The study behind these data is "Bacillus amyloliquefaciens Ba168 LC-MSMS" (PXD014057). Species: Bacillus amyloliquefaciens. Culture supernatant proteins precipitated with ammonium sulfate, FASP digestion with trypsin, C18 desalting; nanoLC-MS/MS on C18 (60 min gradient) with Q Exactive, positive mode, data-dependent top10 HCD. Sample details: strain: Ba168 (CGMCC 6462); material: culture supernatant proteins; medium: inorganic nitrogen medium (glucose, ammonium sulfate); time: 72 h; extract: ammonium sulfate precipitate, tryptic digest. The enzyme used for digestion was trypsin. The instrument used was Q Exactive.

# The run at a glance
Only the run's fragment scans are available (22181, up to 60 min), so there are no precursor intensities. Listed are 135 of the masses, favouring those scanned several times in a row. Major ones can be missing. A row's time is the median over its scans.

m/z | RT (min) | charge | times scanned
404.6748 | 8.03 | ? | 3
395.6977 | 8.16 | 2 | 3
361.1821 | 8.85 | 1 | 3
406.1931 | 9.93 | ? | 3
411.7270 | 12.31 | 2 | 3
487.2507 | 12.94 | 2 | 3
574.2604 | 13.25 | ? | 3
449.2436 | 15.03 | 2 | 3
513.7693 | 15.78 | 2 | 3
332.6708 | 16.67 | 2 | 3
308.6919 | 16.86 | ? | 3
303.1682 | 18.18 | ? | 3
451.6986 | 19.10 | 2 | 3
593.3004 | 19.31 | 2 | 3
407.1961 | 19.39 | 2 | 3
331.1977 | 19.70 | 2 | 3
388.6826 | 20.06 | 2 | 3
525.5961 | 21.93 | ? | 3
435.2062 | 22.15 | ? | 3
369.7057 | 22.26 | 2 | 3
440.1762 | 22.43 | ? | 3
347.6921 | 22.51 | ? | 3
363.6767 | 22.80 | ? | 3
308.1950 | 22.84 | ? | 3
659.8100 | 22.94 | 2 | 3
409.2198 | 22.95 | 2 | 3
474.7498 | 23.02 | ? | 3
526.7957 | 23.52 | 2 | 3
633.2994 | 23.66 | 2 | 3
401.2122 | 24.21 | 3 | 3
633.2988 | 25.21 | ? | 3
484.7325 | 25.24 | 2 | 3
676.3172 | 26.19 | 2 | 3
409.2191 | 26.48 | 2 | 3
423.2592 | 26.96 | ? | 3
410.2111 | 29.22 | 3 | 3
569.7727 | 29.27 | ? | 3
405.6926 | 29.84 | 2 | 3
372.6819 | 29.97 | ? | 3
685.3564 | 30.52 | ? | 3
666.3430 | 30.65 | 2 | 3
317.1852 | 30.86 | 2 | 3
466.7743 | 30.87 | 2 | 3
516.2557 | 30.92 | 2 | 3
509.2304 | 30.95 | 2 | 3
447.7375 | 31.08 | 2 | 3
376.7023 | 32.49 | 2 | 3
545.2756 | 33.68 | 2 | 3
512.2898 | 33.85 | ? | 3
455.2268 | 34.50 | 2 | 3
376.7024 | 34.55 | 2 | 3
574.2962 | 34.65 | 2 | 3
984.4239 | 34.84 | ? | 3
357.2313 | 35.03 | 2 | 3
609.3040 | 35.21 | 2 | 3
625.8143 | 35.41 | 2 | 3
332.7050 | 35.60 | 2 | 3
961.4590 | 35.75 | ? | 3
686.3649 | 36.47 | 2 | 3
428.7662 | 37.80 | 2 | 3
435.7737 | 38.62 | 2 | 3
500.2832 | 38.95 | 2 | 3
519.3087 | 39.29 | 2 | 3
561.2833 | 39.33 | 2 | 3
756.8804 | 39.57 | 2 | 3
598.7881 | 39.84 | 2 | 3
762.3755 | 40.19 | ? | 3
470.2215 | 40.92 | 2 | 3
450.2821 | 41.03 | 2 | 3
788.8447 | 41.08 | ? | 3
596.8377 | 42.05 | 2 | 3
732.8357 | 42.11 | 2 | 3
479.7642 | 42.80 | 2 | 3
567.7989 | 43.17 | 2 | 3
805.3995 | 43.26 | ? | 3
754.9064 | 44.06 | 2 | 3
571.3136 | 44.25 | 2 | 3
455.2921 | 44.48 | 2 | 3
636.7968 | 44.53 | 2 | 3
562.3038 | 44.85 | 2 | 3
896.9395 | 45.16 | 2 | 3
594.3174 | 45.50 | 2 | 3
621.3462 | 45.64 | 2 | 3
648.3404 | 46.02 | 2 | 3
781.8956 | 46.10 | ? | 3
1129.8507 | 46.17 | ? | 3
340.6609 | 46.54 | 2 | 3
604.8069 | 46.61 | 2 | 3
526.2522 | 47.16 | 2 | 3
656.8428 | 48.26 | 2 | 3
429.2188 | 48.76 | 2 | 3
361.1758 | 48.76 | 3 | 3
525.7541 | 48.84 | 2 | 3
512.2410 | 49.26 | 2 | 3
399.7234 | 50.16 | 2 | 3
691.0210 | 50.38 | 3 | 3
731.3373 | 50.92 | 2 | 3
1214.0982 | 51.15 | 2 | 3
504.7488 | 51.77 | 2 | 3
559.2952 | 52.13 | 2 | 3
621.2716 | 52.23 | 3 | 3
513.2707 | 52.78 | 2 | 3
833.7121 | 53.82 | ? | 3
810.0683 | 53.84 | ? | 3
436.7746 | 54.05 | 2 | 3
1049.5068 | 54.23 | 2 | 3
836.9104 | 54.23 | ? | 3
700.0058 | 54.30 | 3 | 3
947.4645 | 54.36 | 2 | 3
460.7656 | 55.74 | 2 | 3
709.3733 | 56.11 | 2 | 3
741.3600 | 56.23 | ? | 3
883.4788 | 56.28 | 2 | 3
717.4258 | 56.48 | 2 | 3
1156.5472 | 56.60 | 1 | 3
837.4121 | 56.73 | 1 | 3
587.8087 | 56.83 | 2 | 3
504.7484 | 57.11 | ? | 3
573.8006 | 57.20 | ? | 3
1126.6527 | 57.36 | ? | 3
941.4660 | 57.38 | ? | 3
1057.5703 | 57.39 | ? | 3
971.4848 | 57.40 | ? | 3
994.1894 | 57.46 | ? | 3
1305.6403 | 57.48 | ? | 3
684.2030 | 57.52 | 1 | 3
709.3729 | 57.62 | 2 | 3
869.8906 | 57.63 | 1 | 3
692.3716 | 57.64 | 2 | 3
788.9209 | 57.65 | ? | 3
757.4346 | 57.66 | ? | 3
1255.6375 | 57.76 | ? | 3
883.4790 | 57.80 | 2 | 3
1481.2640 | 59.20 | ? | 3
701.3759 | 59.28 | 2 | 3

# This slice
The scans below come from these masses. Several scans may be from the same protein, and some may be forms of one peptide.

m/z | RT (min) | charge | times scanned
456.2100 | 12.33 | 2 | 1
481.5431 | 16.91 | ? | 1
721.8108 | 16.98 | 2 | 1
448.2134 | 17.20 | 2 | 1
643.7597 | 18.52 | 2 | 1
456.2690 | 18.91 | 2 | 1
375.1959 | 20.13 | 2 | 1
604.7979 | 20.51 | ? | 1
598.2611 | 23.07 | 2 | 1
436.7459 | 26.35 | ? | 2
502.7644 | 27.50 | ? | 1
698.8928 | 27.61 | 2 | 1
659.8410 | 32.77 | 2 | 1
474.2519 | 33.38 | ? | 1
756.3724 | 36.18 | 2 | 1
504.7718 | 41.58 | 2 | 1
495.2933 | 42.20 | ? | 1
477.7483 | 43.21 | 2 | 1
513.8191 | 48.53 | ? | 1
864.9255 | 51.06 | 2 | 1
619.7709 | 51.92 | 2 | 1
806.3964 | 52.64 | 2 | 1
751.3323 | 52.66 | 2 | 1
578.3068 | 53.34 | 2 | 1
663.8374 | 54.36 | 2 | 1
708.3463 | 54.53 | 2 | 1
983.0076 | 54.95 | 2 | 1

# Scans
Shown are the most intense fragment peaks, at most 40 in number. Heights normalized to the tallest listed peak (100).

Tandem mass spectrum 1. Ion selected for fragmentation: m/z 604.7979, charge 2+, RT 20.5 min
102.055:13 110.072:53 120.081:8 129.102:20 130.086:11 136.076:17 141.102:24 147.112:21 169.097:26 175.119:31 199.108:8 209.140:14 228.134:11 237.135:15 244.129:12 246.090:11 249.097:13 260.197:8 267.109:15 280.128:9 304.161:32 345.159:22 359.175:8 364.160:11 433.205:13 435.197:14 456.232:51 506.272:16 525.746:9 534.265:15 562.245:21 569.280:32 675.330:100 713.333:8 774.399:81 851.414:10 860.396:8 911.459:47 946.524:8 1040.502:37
Possible peptides:
#1 APEHVIEEER: confident, 99%
Source protein: Valine--tRNA ligase (valS, A0AAP3YCN2)
Matched peaks:
102.055 13 immonium E
110.072 53 immonium H
120.081 8 ?
129.102 20 ?
130.086 11 ?
136.076 17 ?
141.102 24 a2
147.112 21 ?
169.097 26 b2
175.119 31 y1
199.108 8 ?
209.140 14 internal-HV-28
228.134 11 ?
237.135 15 internal-HV
244.129 12 ?
246.090 11 ?
249.097 13 internal-EH-18
260.197 8 ?
267.109 15 internal-EH
280.128 9 b3-18
304.161 32 y2
345.159 22 ?
359.175 8 ?
364.160 11 internal-PEH
433.205 13 y3
435.197 14 b4
456.232 51 y7(2+)
506.272 16 a5
525.746 9 ?
534.265 15 b5
562.245 21 y4
569.280 32 y9(2+)
675.330 100 y5
713.333 8 ?
774.399 81 y6
851.414 10 ?
860.396 8 ?
911.459 47 y7
946.524 8 ?
1040.502 37 y8

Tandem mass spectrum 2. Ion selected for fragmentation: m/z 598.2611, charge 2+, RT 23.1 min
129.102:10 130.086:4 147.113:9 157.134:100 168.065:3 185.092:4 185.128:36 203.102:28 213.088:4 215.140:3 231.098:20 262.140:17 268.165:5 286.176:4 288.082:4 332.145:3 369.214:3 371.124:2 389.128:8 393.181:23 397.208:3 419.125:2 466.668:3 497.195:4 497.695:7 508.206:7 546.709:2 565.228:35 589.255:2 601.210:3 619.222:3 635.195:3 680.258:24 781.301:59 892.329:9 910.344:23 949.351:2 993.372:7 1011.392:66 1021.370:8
Possible peptides:
#1 ALTETDGDMDK: confident, 99%
Source protein: Elongation factor Ts (tsf, A0AAP3YFA1)
Matched peaks:
129.102 10 y1-18
130.086 4 y1-17
147.113 9 y1
157.134 100 a2
168.065 3 ?
185.092 4 ?
185.128 36 b2
203.102 28 internal-TE-28
213.088 4 internal-TE-18
215.140 3 internal-LT
231.098 20 internal-TE
262.140 17 y2
268.165 5 b3-18
286.176 4 b3
288.082 4 internal-DGD
332.145 3 internal-TET
369.214 3 ?
371.124 2 ?
389.128 8 internal-TDGD
393.181 23 y3
397.208 3 b4-18
419.125 2 internal-DGDM
466.668 3 ?
497.195 4 y9-18(2+)
497.695 7 ?
508.206 7 y4
546.709 2 ?
565.228 35 y5
589.255 2 prec-18(2+)
601.210 3 ?
619.222 3 ?
635.195 3 ?
680.258 24 y6
781.301 59 y7
892.329 9 y8-18
910.344 23 y8
949.351 2 ?
993.372 7 y9-18
1011.392 66 y9
1021.370 8 ?

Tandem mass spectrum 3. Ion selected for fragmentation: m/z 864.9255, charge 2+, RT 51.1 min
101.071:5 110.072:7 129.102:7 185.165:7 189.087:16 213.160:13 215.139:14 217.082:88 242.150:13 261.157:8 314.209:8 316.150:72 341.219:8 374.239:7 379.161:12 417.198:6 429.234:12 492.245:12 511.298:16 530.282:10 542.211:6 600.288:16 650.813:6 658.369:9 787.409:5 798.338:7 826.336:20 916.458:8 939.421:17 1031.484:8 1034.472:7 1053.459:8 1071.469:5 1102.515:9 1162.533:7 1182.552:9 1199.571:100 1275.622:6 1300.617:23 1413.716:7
Possible peptides:
#1 SEVLTPADEEFHLNK: confident, 99%
Source protein: Pyridoxal 5'-phosphate synthase subunit PdxS (pdxS, A0A9Q3QKV4)
Matched peaks:
101.071 5 ?
110.072 7 immonium H
129.102 7 y1-18
185.165 7 internal-VL-28
189.087 16 a2
213.160 13 internal-VL
215.139 14 internal-LT
217.082 88 b2
242.150 13 ?
261.157 8 y2
314.209 8 internal-VLT
316.150 72 b3
341.219 8 ?
374.239 7 y3
379.161 12 ?
417.198 6 ?
429.234 12 b4
492.245 12 ?
511.298 16 y4
530.282 10 b5
542.211 6 internal-PADEE
600.288 16 y10(2+)
650.813 6 y11(2+)
658.369 9 y5
787.409 5 y6
798.338 7 ?
826.336 20 ?
916.458 8 y7
939.421 17 ?
1031.484 8 y8
1034.472 7 ?
1053.459 8 ?
1071.469 5 ?
1102.515 9 y9
1162.533 7 ?
1182.552 9 y10-17
1199.571 100 y10
1275.622 6 ?
1300.617 23 y11
1413.716 7 ?

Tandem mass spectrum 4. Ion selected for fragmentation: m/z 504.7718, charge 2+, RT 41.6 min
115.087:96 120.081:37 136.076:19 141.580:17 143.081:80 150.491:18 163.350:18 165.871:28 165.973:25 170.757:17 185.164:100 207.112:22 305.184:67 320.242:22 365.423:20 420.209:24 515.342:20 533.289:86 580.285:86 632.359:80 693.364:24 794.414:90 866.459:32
Possible peptides:
#1 AASFVLDGTK: confident, 99%
Source protein: Lci (lci, C4P928)
Matched peaks:
115.087 96 a2
120.081 37 immonium F
136.076 19 ?
141.580 17 ?
143.081 80 b2
150.491 18 ?
163.350 18 ?
165.871 28 ?
165.973 25 ?
170.757 17 ?
185.164 100 ?
207.112 22 ?
305.184 67 y3
320.242 22 ?
365.423 20 ?
420.209 24 y4
515.342 20 ?
533.289 86 y5
580.285 86 ?
632.359 80 y6
693.364 24 ?
794.414 90 ?
866.459 32 y8

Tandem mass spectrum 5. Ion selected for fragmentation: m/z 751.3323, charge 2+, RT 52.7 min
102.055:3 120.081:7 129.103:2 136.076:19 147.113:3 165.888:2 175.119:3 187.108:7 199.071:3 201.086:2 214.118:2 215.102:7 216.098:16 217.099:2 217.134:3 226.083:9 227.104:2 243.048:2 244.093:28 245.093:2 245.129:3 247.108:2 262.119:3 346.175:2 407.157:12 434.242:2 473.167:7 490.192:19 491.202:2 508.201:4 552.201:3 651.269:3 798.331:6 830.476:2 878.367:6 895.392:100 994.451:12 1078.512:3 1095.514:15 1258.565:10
Possible peptides:
#1 NEYTVPFVC[Carbamidomethyl]GC[Carbamidomethyl]R: confident, 99%
Source protein: Pyridoxal 5'-phosphate synthase subunit PdxS (pdxS, A0A9Q3QKV4)
Matched peaks:
102.055 3 immonium E
120.081 7 immonium F
129.103 2 ?
136.076 19 immonium Y
147.113 3 ?
165.888 2 ?
175.119 3 y1
187.108 7 ?
199.071 3 ?
201.086 2 ?
214.118 2 ?
215.102 7 ?
216.098 16 a2
217.099 2 ?
217.134 3 internal-PF-28
226.083 9 b2-18
227.104 2 ?
243.048 2 ?
244.093 28 b2
245.093 2 ?
245.129 3 internal-PF
247.108 2 ?
262.119 3 ?
346.175 2 ?
407.157 12 b3
434.242 2 ?
473.167 7 ?
490.192 19 b4-18
491.202 2 ?
508.201 4 b4
552.201 3 y4
651.269 3 y5
798.331 6 y6
830.476 2 ?
878.367 6 y7-17
895.392 100 y7
994.451 12 y8
1078.512 3 ?
1095.514 15 y9
1258.565 10 y10

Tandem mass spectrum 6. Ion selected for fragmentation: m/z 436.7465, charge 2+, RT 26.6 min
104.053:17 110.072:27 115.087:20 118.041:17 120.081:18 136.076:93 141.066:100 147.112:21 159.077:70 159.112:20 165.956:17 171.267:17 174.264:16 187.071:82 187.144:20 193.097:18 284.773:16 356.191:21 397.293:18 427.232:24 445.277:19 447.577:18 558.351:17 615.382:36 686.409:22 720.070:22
Possible peptides:
#1 ADAGINAIK: fairly confident, 90%
Source protein: Lci (lci, C4P928)
Matched peaks:
104.053 17 ?
110.072 27 ?
115.087 20 ?
118.041 17 ?
120.081 18 ?
136.076 93 ?
141.066 100 ?
147.112 21 y1
159.077 70 a2
159.112 20 ?
165.956 17 ?
171.267 17 ?
174.264 16 ?
187.071 82 b2
187.144 20 ?
193.097 18 ?
284.773 16 ?
356.191 21 internal-AGIN
397.293 18 ?
427.232 24 ?
445.277 19 y4
447.577 18 ?
558.351 17 ?
615.382 36 y6
686.409 22 y7
720.070 22 ?

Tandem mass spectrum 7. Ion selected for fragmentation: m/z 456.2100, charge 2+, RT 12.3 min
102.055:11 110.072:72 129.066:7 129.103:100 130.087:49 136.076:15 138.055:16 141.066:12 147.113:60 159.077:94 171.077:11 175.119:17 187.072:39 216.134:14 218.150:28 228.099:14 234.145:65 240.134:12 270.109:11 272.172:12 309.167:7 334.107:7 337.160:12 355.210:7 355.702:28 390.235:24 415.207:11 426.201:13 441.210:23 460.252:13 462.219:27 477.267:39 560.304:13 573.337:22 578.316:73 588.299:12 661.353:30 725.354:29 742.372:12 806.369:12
Possible peptides:
#1 DAM[Oxidation]TSGVSK: confident, 99%
Source protein: HTH-type transcriptional regulator SinR (BKP66_13180, A0AAP7N5V5)
Matched peaks:
102.055 11 ?
110.072 72 ?
129.066 7 ?
129.103 100 y1-18
130.087 49 y1-17
136.076 15 ?
138.055 16 ?
141.066 12 ?
147.113 60 y1
159.077 94 a2
171.077 11 ?
175.119 17 ?
187.072 39 b2
216.134 14 y2-18
218.150 28 ?
228.099 14 ?
234.145 65 y2
240.134 12 ?
270.109 11 b3-64
272.172 12 ?
309.167 7 ?
334.107 7 b3
337.160 12 ?
355.210 7 ?
355.702 28 ?
390.235 24 y4
415.207 11 ?
426.201 13 ?
441.210 23 ?
460.252 13 ?
462.219 27 ?
477.267 39 y5
560.304 13 y6-18
573.337 22 ?
578.316 73 y6
588.299 12 ?
661.353 30 y7-64
725.354 29 y7
742.372 12 ?
806.369 12 ?

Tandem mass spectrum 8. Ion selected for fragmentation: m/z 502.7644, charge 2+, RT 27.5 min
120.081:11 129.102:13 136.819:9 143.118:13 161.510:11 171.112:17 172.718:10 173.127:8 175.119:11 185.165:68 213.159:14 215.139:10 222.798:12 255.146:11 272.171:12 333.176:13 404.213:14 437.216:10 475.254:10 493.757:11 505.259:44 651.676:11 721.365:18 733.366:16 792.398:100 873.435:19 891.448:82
Possible peptides:
#1 IGTDITAADK: fairly confident, 95%
Source protein: Valine--tRNA ligase (valS, A0AAP3YCN2)
Matched peaks:
120.081 11 ?
129.102 13 y1-18
136.819 9 ?
143.118 13 a2
161.510 11 ?
171.112 17 b2
172.718 10 ?
173.127 8 ?
175.119 11 ?
185.165 68 ?
213.159 14 ?
215.139 10 internal-IT
222.798 12 ?
255.146 11 ?
272.171 12 ?
333.176 13 y3
404.213 14 y4
437.216 10 y9-18(2+)
475.254 10 ?
493.757 11 prec-18(2+)
505.259 44 y5
651.676 11 ?
721.365 18 ?
733.366 16 y7
792.398 100 ?
873.435 19 y9-18
891.448 82 y9

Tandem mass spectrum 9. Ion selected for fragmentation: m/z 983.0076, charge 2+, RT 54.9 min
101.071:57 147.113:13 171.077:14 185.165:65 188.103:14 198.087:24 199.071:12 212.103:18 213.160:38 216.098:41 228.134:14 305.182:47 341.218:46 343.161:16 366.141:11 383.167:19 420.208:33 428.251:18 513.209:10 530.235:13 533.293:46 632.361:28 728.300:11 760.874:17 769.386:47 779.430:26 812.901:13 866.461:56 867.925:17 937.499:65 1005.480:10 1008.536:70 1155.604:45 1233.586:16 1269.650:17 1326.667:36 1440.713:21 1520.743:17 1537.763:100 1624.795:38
Compared with scan 4, this peptide measures about 956.47 Da heavier. Recurring here: that scan's y3, y4, y5, y6 and y8.
Possible peptides:
#1 LVQSPNGNFAASFVLDGTK: confident, 99%
Source protein: Lci (lci, C4P928)
Matched peaks:
101.071 57 immonium Q
147.113 13 y1
171.077 14 ?
185.165 65 a2
188.103 14 internal-QS-28
198.087 24 internal-QS-18
199.071 12 ?
212.103 18 internal-PN
213.160 38 b2
216.098 41 internal-QS
228.134 14 internal-VQ
305.182 47 y3
341.218 46 b3
343.161 16 ?
366.141 11 ?
383.167 19 internal-PNGN
420.208 33 y4
428.251 18 b4
513.209 10 ?
530.235 13 internal-PNGNF
533.293 46 y5
632.361 28 y6
728.300 11 ?
760.874 17 y15-17(2+)
769.386 47 y15(2+)
779.430 26 y7
812.901 13 y16(2+)
866.461 56 y8
867.925 17 y17-18(2+)
937.499 65 y9
1005.480 10 ?
1008.536 70 y10
1155.604 45 y11
1233.586 16 ?
1269.650 17 y12
1326.667 36 y13
1440.713 21 y14
1520.743 17 y15-17
1537.763 100 y15
1624.795 38 y16

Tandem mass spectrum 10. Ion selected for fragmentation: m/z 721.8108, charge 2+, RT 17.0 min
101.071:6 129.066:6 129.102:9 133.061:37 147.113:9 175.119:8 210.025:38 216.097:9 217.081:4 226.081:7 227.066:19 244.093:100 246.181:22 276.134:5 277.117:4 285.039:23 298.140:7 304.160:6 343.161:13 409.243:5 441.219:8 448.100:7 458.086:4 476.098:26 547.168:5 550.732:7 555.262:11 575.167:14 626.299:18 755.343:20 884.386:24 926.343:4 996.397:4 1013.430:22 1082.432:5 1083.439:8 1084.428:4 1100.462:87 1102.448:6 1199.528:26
Possible peptides:
#1 DQVSEEEANHER: confident, 99%
Source protein: Elongation factor Ts (tsf, A0AAP3YFA1)
Matched peaks:
101.071 6 immonium Q
129.066 6 ?
129.102 9 ?
133.061 37 ?
147.113 9 ?
175.119 8 y1
210.025 38 ?
216.097 9 a2
217.081 4 internal-SE
226.081 7 b2-18
227.066 19 b2-17
244.093 100 b2
246.181 22 ?
276.134 5 ?
277.117 4 ?
285.039 23 ?
298.140 7 ?
304.160 6 y2
343.161 13 b3
409.243 5 ?
441.219 8 y3
448.100 7 ?
458.086 4 ?
476.098 26 ?
547.168 5 ?
550.732 7 y9(2+)
555.262 11 y4
575.167 14 ?
626.299 18 y5
755.343 20 y6
884.386 24 y7
926.343 4 ?
996.397 4 y8-17
1013.430 22 y8
1082.432 5 ?
1083.439 8 y9-17
1084.428 4 ?
1100.462 87 y9
1102.448 6 ?
1199.528 26 y10

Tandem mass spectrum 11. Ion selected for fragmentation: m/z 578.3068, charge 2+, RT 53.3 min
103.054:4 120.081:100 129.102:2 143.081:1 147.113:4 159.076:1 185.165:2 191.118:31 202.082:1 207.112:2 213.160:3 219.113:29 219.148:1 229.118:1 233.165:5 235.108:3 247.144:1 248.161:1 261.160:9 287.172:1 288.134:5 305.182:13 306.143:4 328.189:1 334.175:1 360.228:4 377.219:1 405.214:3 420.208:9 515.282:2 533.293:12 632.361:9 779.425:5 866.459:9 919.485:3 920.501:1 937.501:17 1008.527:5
Relative to scan 4, the neutral mass is about 147.07 Da heavier. Shared peaks include scan 4's y3, y4, y5, y6 and y8.
Possible peptides:
#1 FAASFVLDGTK: confident, 99%
Source protein: Lci (lci, C4P928)
Matched peaks:
103.054 4 ?
120.081 100 immonium F
129.102 2 y1-18
143.081 1 internal-AA
147.113 4 y1
159.076 1 internal-AS
185.165 2 internal-VL-28
191.118 31 a2
202.082 1 ?
207.112 2 internal-SF-28
213.160 3 internal-VL
219.113 29 b2
219.148 1 internal-FV-28
229.118 1 internal-LD
233.165 5 ?
235.108 3 internal-SF
247.144 1 internal-FV
248.161 1 y2
261.160 9 ?
287.172 1 y3-18
288.134 5 internal-ASF-18
305.182 13 y3
306.143 4 internal-ASF
328.189 1 internal-VLD
334.175 1 internal-SFV
360.228 4 internal-FVL
377.219 1 ?
405.214 3 internal-ASFV
420.208 9 y4
515.282 2 y5-18
533.293 12 y5
632.361 9 y6
779.425 5 y7
866.459 9 y8
919.485 3 y9-18
920.501 1 ?
937.501 17 y9
1008.527 5 y10

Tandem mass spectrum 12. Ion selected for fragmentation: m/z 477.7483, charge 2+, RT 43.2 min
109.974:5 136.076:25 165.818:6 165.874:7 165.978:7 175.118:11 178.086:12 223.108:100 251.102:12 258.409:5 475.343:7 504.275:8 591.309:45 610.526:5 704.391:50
Possible peptides:
#1 SYLSSIER: confident, 99%
Source protein: HTH-type transcriptional regulator SinR (BKP66_13180, A0AAP7N5V5)
Matched peaks:
109.974 5 ?
136.076 25 immonium Y
165.818 6 ?
165.874 7 ?
165.978 7 ?
175.118 11 y1
178.086 12 ?
223.108 100 a2
251.102 12 b2
258.409 5 ?
475.343 7 ?
504.275 8 y4
591.309 45 y5
610.526 5 ?
704.391 50 y6

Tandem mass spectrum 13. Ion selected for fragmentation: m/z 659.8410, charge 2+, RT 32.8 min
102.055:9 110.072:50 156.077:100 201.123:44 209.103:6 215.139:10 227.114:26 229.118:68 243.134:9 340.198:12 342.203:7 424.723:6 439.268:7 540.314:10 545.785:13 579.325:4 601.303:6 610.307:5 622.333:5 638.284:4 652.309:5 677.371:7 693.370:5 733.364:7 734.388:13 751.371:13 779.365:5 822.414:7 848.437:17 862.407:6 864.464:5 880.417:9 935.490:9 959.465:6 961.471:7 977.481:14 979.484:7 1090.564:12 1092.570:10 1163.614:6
Possible peptides:
#1 VELENGHTVLAH: confident, 99%
Source protein: Translation initiation factor IF-1 (infA, A0A9Q3QM93)
Matched peaks:
102.055 9 immonium E
110.072 50 immonium H
156.077 100 y1
201.123 44 a2
209.103 6 y2-18
215.139 10 internal-EL-28
227.114 26 y2
229.118 68 b2
243.134 9 internal-EL
340.198 12 y3
342.203 7 b3
424.723 6 y8(2+)
439.268 7 y4
540.314 10 y5
545.785 13 y10(2+)
579.325 4 ?
601.303 6 y11-18(2+)
610.307 5 y11(2+)
622.333 5 ?
638.284 4 ?
652.309 5 ?
677.371 7 y6
693.370 5 ?
733.364 7 ?
734.388 13 y7
751.371 13 a7
779.365 5 b7
822.414 7 ?
848.437 17 y8
862.407 6 b8-18
864.464 5 ?
880.417 9 b8
935.490 9 ?
959.465 6 y9-18
961.471 7 b9-18
977.481 14 y9
979.484 7 b9
1090.564 12 y10
1092.570 10 b10
1163.614 6 b11

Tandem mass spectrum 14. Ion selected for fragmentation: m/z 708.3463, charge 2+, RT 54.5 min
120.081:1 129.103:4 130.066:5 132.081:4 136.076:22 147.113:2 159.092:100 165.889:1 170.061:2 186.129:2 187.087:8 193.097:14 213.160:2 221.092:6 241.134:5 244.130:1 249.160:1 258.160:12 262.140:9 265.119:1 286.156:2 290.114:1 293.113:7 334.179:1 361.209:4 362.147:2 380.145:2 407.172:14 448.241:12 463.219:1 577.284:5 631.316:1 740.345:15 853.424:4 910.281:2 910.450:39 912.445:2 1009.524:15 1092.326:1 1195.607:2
Possible peptides:
#1 GYWVGIYESVDK: confident, 99%
Source protein: Lci (lci, C4P928)
Matched peaks:
120.081 1 ?
129.103 4 y1-18
130.066 5 ?
132.081 4 ?
136.076 22 immonium Y
147.113 2 y1
159.092 100 immonium W
165.889 1 ?
170.061 2 ?
186.129 2 ?
187.087 8 ?
193.097 14 a2
213.160 2 ?
221.092 6 b2
241.134 5 ?
244.130 1 y2-18
249.160 1 ?
258.160 12 internal-WV-28
262.140 9 y2
265.119 1 internal-YE-28
286.156 2 internal-WV
290.114 1 ?
293.113 7 internal-YE
334.179 1 internal-GIY
361.209 4 y3
362.147 2 ?
380.145 2 internal-YES
407.172 14 b3
448.241 12 y4
463.219 1 internal-GIYE
577.284 5 y5
631.316 1 ?
740.345 15 y6
853.424 4 y7
910.281 2 ?
910.450 39 y8
912.445 2 ?
1009.524 15 y9
1092.326 1 ?
1195.607 2 y10

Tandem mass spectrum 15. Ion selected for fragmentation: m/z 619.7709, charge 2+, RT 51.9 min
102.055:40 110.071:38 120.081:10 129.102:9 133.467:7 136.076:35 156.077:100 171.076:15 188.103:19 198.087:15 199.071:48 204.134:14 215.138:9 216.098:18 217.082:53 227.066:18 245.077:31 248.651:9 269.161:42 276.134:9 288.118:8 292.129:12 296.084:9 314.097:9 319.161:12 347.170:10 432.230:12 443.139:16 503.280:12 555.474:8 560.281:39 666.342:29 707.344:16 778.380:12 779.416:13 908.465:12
Possible peptides:
#1 EDSEAFGAYLH: confident, 99%
Source protein: Elongation factor Ts (tsf, A0AAP3YFA1)
Matched peaks:
102.055 40 a1
110.071 38 immonium H
120.081 10 immonium F
129.102 9 ?
133.467 7 ?
136.076 35 immonium Y
156.077 100 y1
171.076 15 ?
188.103 19 ?
198.087 15 ?
199.071 48 ?
204.134 14 ?
215.138 9 ?
216.098 18 ?
217.082 53 a2
227.066 18 b2-18
245.077 31 b2
248.651 9 ?
269.161 42 y2
276.134 9 internal-AFG
288.118 8 internal-SEA
292.129 12 internal-GAY
296.084 9 ?
314.097 9 b3-18
319.161 12 ?
347.170 10 internal-AFGA
432.230 12 y3
443.139 16 b4-18
503.280 12 ?
555.474 8 ?
560.281 39 y5
666.342 29 ?
707.344 16 y6
778.380 12 y7
779.416 13 ?
908.465 12 ?

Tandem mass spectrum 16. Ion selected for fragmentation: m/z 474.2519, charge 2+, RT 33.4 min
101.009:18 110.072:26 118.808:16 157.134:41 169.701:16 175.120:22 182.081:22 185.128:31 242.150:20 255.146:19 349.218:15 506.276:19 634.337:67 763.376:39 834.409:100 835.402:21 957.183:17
Possible peptides:
#1 IAEGASMLR: confident, 99%
Source protein: Pyridoxal 5'-phosphate synthase subunit PdxS (pdxS, A0A9Q3QKV4)
Matched peaks:
101.009 18 ?
110.072 26 ?
118.808 16 ?
157.134 41 a2
169.701 16 ?
175.120 22 y1
182.081 22 ?
185.128 31 b2
242.150 20 ?
255.146 19 ?
349.218 15 ?
506.276 19 y4
634.337 67 y6
763.376 39 y7
834.409 100 y8
835.402 21 ?
957.183 17 ?

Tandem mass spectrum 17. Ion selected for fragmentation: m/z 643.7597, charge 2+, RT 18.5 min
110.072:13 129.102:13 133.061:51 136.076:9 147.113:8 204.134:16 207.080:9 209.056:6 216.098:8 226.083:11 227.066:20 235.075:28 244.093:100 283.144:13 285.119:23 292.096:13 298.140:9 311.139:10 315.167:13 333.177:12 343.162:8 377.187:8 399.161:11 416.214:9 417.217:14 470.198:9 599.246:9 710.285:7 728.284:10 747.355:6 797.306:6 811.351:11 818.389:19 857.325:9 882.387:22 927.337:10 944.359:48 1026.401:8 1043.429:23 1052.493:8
Compared with scan 10, the neutral mass is about 156.10 Da lighter. Shared peaks include that scan's b2 and b3. Moved by the same mass: that scan's y3 to 285.119 (y2 here), y4 to 399.161 (y3 here), y5 to 470.198 (y4 here), y6 to 599.246 (y5 here), y7 to 728.284 (y6 here).
Possible peptides:
#1 DQVSEEEANHE: confident, 99%
Source protein: Elongation factor Ts (tsf, A0AAP3YFA1)
Matched peaks:
110.072 13 immonium H
129.102 13 ?
133.061 51 ?
136.076 9 ?
147.113 8 ?
204.134 16 ?
207.080 9 ?
209.056 6 ?
216.098 8 a2
226.083 11 b2-18
227.066 20 b2-17
235.075 28 ?
244.093 100 b2
283.144 13 ?
285.119 23 y2
292.096 13 ?
298.140 9 ?
311.139 10 ?
315.167 13 a3
333.177 12 ?
343.162 8 b3
377.187 8 ?
399.161 11 y3
416.214 9 ?
417.217 14 ?
470.198 9 y4
599.246 9 y5
710.285 7 ?
728.284 10 y6
747.355 6 ?
797.306 6 ?
811.351 11 ?
818.389 19 ?
857.325 9 y7
882.387 22 ?
927.337 10 y8-17
944.359 48 y8
1026.401 8 y9-17
1043.429 23 y9
1052.493 8 ?

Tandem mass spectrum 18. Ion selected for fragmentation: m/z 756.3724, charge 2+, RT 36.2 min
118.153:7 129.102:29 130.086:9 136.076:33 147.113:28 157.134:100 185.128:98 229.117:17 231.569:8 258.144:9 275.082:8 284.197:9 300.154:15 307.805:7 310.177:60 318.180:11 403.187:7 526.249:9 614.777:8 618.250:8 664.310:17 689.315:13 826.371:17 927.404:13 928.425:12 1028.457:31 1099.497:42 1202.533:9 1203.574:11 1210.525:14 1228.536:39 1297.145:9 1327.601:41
Possible peptides:
#1 AIVEATTHYTDYK: confident, 99%
Source protein: Pyridoxal 5'-phosphate synthase subunit PdxS (pdxS, A0A9Q3QKV4)
Matched peaks:
118.153 7 ?
129.102 29 y1-18
130.086 9 y1-17
136.076 33 immonium Y
147.113 28 y1
157.134 100 a2
185.128 98 b2
229.117 17 internal-VE
231.569 8 ?
258.144 9 ?
275.082 8 ?
284.197 9 b3
300.154 15 internal-VEA
307.805 7 ?
310.177 60 y2
318.180 11 ?
403.187 7 ?
526.249 9 y4
614.777 8 y10(2+)
618.250 8 ?
664.310 17 y11(2+)
689.315 13 y5
826.371 17 y6
927.404 13 y7
928.425 12 ?
1028.457 31 y8
1099.497 42 y9
1202.533 9 ?
1203.574 11 ?
1210.525 14 y10-18
1228.536 39 y10
1297.145 9 ?
1327.601 41 y11

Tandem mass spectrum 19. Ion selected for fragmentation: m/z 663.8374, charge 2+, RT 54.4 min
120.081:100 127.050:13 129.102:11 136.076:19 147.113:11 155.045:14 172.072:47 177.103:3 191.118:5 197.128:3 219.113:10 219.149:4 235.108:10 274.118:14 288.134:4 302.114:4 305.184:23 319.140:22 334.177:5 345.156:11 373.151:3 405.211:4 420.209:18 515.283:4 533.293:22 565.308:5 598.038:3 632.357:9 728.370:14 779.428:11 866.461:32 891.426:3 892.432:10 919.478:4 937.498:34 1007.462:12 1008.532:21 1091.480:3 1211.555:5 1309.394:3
Compared with scan 11, this peptide measures about 171.06 Da heavier. Shared peaks include that scan's y3, y4, y5, y6, y7, y8, y9 and y10.
Possible peptides:
#1 GNFAASFVLDGTK: confident, 99%
Source protein: Lci (lci, C4P928)
Matched peaks:
120.081 100 immonium F
127.050 13 ?
129.102 11 y1-18
136.076 19 ?
147.113 11 y1
155.045 14 b2-17
172.072 47 b2
177.103 3 ?
191.118 5 internal-FA-28
197.128 3 ?
219.113 10 internal-FA
219.149 4 ?
235.108 10 internal-SF
274.118 14 ?
288.134 4 ?
302.114 4 b3-17
305.184 23 y3
319.140 22 b3
334.177 5 internal-SFV
345.156 11 ?
373.151 3 b4-17
405.211 4 internal-ASFV
420.209 18 y4
515.283 4 y5-18
533.293 22 y5
565.308 5 ?
598.038 3 ?
632.357 9 y6
728.370 14 ?
779.428 11 y7
866.461 32 y8
891.426 3 ?
892.432 10 ?
919.478 4 ?
937.498 34 y9
1007.462 12 ?
1008.532 21 y10
1091.480 3 ?
1211.555 5 ?
1309.394 3 ?

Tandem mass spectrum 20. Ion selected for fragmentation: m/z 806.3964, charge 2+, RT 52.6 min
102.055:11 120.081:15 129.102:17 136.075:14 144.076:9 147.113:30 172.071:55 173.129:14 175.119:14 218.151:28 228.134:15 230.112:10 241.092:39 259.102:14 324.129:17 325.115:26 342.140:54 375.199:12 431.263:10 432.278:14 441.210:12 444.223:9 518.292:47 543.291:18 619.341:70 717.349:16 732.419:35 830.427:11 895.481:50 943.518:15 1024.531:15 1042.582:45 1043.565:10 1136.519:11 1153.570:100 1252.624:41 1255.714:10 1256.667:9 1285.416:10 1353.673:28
Possible peptides:
#1 NGSTVEEYITSNVAK: confident, 99%
Source protein: Elongation factor Ts (tsf, A0AAP3YFA1)
Matched peaks:
102.055 11 immonium E
120.081 15 ?
129.102 17 y1-18
136.075 14 immonium Y
144.076 9 a2
147.113 30 y1
172.071 55 b2
173.129 14 ?
175.119 14 ?
218.151 28 y2
228.134 15 ?
230.112 10 ?
241.092 39 b3-18
259.102 14 b3
324.129 17 ?
325.115 26 ?
342.140 54 b4-18
375.199 12 ?
431.263 10 y4
432.278 14 ?
441.210 12 b5-18
444.223 9 ?
518.292 47 y5
543.291 18 ?
619.341 70 y6
717.349 16 ?
732.419 35 y7
830.427 11 ?
895.481 50 y8
943.518 15 ?
1024.531 15 y9
1042.582 45 ?
1043.565 10 ?
1136.519 11 ?
1153.570 100 y10
1252.624 41 y11
1255.714 10 ?
1256.667 9 ?
1285.416 10 ?
1353.673 28 y12

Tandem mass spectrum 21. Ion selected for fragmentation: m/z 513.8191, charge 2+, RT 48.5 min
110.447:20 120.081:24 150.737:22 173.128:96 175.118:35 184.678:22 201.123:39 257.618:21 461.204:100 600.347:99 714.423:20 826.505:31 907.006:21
Possible peptides:
#1 TVILPITNR: fairly confident, 90%
Source protein: Valine--tRNA ligase (valS, A0AAP3YCN2)
Matched peaks:
110.447 20 ?
120.081 24 ?
150.737 22 ?
173.128 96 a2
175.118 35 y1
184.678 22 ?
201.123 39 b2
257.618 21 ?
461.204 100 ?
600.347 99 y5
714.423 20 ?
826.505 31 y7
907.006 21 ?

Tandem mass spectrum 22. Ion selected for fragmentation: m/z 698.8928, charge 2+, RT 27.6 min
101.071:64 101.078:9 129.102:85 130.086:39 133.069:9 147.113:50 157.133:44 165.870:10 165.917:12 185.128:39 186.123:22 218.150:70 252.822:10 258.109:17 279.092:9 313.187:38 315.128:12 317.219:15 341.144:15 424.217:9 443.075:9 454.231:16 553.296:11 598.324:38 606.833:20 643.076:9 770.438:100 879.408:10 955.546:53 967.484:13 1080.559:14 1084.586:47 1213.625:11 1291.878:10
Possible peptides:
#1 ALQEGKPENIVAK: confident, 99%
Source protein: Elongation factor Ts (tsf, A0AAP3YFA1)
Matched peaks:
101.071 64 immonium Q
101.078 9 ?
129.102 85 y1-18
130.086 39 y1-17
133.069 9 ?
147.113 50 y1
157.133 44 a2
165.870 10 ?
165.917 12 ?
185.128 39 b2
186.123 22 internal-GK
218.150 70 y2
252.822 10 ?
258.109 17 internal-QE
279.092 9 ?
313.187 38 b3
315.128 12 internal-QEG
317.219 15 y3
341.144 15 internal-PEN
424.217 9 b4-18
443.075 9 ?
454.231 16 internal-PENI
553.296 11 internal-PENIV
598.324 38 y11-17(2+)
606.833 20 y11(2+)
643.076 9 ?
770.438 100 y7
879.408 10 ?
955.546 53 y9
967.484 13 b9
1080.559 14 b10
1084.586 47 y10
1213.625 11 ?
1291.878 10 ?

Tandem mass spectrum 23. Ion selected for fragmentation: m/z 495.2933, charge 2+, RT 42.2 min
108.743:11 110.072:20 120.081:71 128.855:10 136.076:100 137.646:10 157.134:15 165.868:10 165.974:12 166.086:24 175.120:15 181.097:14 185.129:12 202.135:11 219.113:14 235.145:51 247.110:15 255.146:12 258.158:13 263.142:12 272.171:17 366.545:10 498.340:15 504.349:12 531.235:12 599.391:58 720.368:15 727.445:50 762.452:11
Possible peptides:
#1 VYQTIIPR: confident, 99%
Source protein: Sporulation initiation inhibitor protein Soj (soj, A0AAP3YDQ1)
Matched peaks:
108.743 11 ?
110.072 20 ?
120.081 71 ?
128.855 10 ?
136.076 100 immonium Y
137.646 10 ?
157.134 15 ?
165.868 10 ?
165.974 12 ?
166.086 24 ?
175.120 15 y1
181.097 14 ?
185.129 12 ?
202.135 11 ?
219.113 14 ?
235.145 51 a2
247.110 15 ?
255.146 12 y2-17
258.158 13 ?
263.142 12 b2
272.171 17 y2
366.545 10 ?
498.340 15 y4
504.349 12 ?
531.235 12 ?
599.391 58 y5
720.368 15 ?
727.445 50 y6
762.452 11 ?

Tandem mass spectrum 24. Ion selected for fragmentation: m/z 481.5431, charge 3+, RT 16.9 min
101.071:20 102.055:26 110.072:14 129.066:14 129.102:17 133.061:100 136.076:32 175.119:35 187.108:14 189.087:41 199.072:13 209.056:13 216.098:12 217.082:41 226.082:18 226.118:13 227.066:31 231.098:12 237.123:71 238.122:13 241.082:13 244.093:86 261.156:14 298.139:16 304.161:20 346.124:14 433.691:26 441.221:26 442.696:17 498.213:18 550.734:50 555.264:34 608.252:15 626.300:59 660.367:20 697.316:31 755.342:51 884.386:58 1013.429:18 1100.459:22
Same neutral mass as scan 10, in a different charge state and at about the same time. The peaks in common include that scan's y3, y4, y5, y6, y7, y8, y9 and y9(2+).
Possible peptides:
#1 DQVSEEEANHER: confident, 99%
Source protein: Elongation factor Ts (tsf, A0AAP3YFA1)
Matched peaks:
101.071 20 immonium Q
102.055 26 immonium E
110.072 14 immonium H
129.066 14 ?
129.102 17 ?
133.061 100 ?
136.076 32 ?
175.119 35 y1
187.108 14 internal-VS
189.087 41 internal-SE-28
199.072 13 internal-SE-18
209.056 13 ?
216.098 12 a2
217.082 41 internal-SE
226.082 18 b2-18
226.118 13 ?
227.066 31 b2-17
231.098 12 ?
237.123 71 ?
238.122 13 ?
241.082 13 ?
244.093 86 b2
261.156 14 ?
298.139 16 ?
304.161 20 y2
346.124 14 internal-SEE
433.691 26 y7-18(2+)
441.221 26 y3
442.696 17 y7(2+)
498.213 18 y8-18(2+)
550.734 50 y9(2+)
555.264 34 y4
608.252 15 ?
626.300 59 y5
660.367 20 ?
697.316 31 ?
755.342 51 y6
884.386 58 y7
1013.429 18 y8
1100.459 22 y9

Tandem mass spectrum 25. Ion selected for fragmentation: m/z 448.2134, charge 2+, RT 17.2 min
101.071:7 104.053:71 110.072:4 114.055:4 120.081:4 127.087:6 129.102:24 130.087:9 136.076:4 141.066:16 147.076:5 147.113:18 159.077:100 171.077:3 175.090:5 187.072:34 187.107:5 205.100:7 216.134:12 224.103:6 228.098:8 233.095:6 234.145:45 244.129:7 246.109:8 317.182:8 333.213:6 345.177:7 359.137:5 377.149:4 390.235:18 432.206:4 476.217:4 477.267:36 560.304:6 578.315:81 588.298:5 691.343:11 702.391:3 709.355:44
Relative to scan 7, the neutral mass is about 15.99 Da lighter. Shared peaks include that scan's b2, y1, y2, y4, y5 and y6. Moved by the same mass: scan 7's y7 to 709.355.
Possible peptides:
#1 DAMTSGVSK: confident, 99%
Source protein: HTH-type transcriptional regulator SinR (BKP66_13180, A0AAP7N5V5)
Matched peaks:
101.071 7 ?
104.053 71 immonium M
110.072 4 ?
114.055 4 ?
120.081 4 ?
127.087 6 ?
129.102 24 y1-18
130.087 9 y1-17
136.076 4 ?
141.066 16 ?
147.076 5 ?
147.113 18 y1
159.077 100 a2
171.077 3 ?
175.090 5 ?
187.072 34 b2
187.107 5 y4-17(2+)
205.100 7 internal-MT-28
216.134 12 y2-18
224.103 6 ?
228.098 8 internal-TSG-18
233.095 6 internal-MT
234.145 45 y2
244.129 7 internal-SGV
246.109 8 internal-TSG
317.182 8 ?
333.213 6 y3
345.177 7 internal-TSGV
359.137 5 ?
377.149 4 internal-MTSG
390.235 18 y4
432.206 4 ?
476.217 4 ?
477.267 36 y5
560.304 6 y6-18
578.315 81 y6
588.298 5 ?
691.343 11 y7-18
702.391 3 ?
709.355 44 y7

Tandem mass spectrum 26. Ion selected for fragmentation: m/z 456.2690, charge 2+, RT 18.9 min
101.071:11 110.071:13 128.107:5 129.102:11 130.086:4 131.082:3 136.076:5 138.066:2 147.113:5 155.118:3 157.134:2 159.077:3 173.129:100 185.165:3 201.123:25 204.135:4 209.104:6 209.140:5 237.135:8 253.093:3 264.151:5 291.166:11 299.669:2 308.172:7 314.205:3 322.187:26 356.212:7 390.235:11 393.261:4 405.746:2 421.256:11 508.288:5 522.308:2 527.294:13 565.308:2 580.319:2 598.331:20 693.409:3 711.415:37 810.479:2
Possible peptides:
#1 TVLAHVSGK: confident, 99%
Source protein: Translation initiation factor IF-1 (infA, A0A9Q3QM93)
Matched peaks:
101.071 11 ?
110.071 13 immonium H
128.107 5 ?
129.102 11 y1-18
130.086 4 y1-17
131.082 3 ?
136.076 5 ?
138.066 2 ?
147.113 5 y1
155.118 3 ?
157.134 2 ?
159.077 3 ?
173.129 100 a2
185.165 3 ?
201.123 25 b2
204.135 4 y2
209.104 6 internal-AH
209.140 5 internal-HV-28
237.135 8 internal-HV
253.093 3 ?
264.151 5 y5(2+)
291.166 11 y3
299.669 2 y6(2+)
308.172 7 internal-AHV
314.205 3 b3
322.187 26 internal-LAH
356.212 7 y7(2+)
390.235 11 y4
393.261 4 ?
405.746 2 y8(2+)
421.256 11 internal-VLAH
508.288 5 ?
522.308 2 b5
527.294 13 y5
565.308 2 ?
580.319 2 y6-18
598.331 20 y6
693.409 3 y7-18
711.415 37 y7
810.479 2 y8

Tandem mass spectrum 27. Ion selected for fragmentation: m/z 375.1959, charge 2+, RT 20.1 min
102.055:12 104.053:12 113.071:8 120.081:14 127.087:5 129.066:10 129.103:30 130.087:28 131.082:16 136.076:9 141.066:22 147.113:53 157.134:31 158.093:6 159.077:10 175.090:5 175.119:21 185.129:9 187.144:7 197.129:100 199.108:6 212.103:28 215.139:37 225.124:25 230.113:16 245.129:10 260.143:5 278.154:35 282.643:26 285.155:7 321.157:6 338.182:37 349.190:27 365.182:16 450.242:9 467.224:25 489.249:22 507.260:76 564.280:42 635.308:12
Possible peptides:
#1 ELGTAMK: confident, 99%
Source protein: Pyridoxal 5'-phosphate synthase subunit PdxS (pdxS, A0A9Q3QKV4)
Matched peaks:
102.055 12 a1
104.053 12 immonium M
113.071 8 ?
120.081 14 ?
127.087 5 ?
129.066 10 ?
129.103 30 y1-18
130.087 28 y1-17
131.082 16 ?
136.076 9 ?
141.066 22 ?
147.113 53 y1
157.134 31 ?
158.093 6 ?
159.077 10 ?
175.090 5 ?
175.119 21 ?
185.129 9 ?
187.144 7 ?
197.129 100 ?
199.108 6 ?
212.103 28 internal-GTA-18
215.139 37 a2
225.124 25 b2-18
230.113 16 internal-GTA
245.129 10 y5-18(2+)
260.143 5 y2-18
278.154 35 y2
282.643 26 ?
285.155 7 ?
321.157 6 ?
338.182 37 ?
349.190 27 y3
365.182 16 ?
450.242 9 y4
467.224 25 ?
489.249 22 y5-18
507.260 76 y5
564.280 42 ?
635.308 12 ?

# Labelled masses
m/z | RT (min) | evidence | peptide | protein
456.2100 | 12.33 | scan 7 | DAM[Oxidation]TSGVSK | HTH-type transcriptional regulator SinR (A0AAP7N5V5)
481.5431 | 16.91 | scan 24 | DQVSEEEANHER | tsf
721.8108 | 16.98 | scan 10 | DQVSEEEANHER | tsf
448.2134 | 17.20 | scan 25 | DAMTSGVSK | HTH-type transcriptional regulator SinR (A0AAP7N5V5)
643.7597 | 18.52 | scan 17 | DQVSEEEANHE | tsf
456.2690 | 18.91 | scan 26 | TVLAHVSGK | infA
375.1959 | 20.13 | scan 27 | ELGTAMK | pdxS
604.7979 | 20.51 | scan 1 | APEHVIEEER | valS
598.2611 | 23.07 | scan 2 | ALTETDGDMDK | tsf
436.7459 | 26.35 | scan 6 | ADAGINAIK | lci
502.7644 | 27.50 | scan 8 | IGTDITAADK | valS
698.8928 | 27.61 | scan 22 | ALQEGKPENIVAK | tsf
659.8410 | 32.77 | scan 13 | VELENGHTVLAH | infA
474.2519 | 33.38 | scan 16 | IAEGASMLR | pdxS
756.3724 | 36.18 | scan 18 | AIVEATTHYTDYK | pdxS
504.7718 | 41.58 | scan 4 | AASFVLDGTK | lci
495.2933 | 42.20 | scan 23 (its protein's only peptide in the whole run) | VYQTIIPR | soj (rests on one peptide)
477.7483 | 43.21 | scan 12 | SYLSSIER | HTH-type transcriptional regulator SinR (A0AAP7N5V5)
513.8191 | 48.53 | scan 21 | TVILPITNR | valS
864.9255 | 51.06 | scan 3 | SEVLTPADEEFHLNK | pdxS
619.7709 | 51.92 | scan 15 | EDSEAFGAYLH | tsf
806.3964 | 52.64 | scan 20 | NGSTVEEYITSNVAK | tsf
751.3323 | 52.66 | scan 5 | NEYTVPFVC[Carbamidomethyl]GC[Carbamidomethyl]R | pdxS
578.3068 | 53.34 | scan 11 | FAASFVLDGTK | lci
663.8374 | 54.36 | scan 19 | GNFAASFVLDGTK | lci
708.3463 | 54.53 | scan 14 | GYWVGIYESVDK | lci
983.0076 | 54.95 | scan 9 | LVQSPNGNFAASFVLDGTK | lci

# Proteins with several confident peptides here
- Scans 1, 8 and 21: 3 peptides of Valine--tRNA ligase (valS, A0AAP3YCN2). These scans cover residues 249-257, 785-794 and 849-858 of its 880 residues.
- Scans 2, 10, 15, 17, 20, 22 and 24: 6 peptides of Elongation factor Ts (tsf, A0AAP3YFA1). These scans cover residues 25-35, 117-131, 147-157, 195-206 and 213-225 of its 293 residues.
- Scans 3, 5, 16, 18 and 27: 5 peptides of Pyridoxal 5'-phosphate synthase subunit PdxS (pdxS, A0A9Q3QKV4). These scans cover residues 104-130, 139-147, 250-262 and 270-276 of its 294 residues.
- Scans 4, 6, 9, 11, 14 and 19: 6 peptides of Lci (lci, C4P928). These scans cover residues 43-70 and 83-94 of its 94 residues.
- Scans 7, 12 and 25: 2 peptides of HTH-type transcriptional regulator SinR (BKP66_13180, A0AAP7N5V5). These scans cover residues 31-38 and 86-94 of its 113 residues.
- Scans 13 and 26: 2 peptides of Translation initiation factor IF-1 (infA, A0A9Q3QM93). These scans cover residues 24-39 of its 72 residues.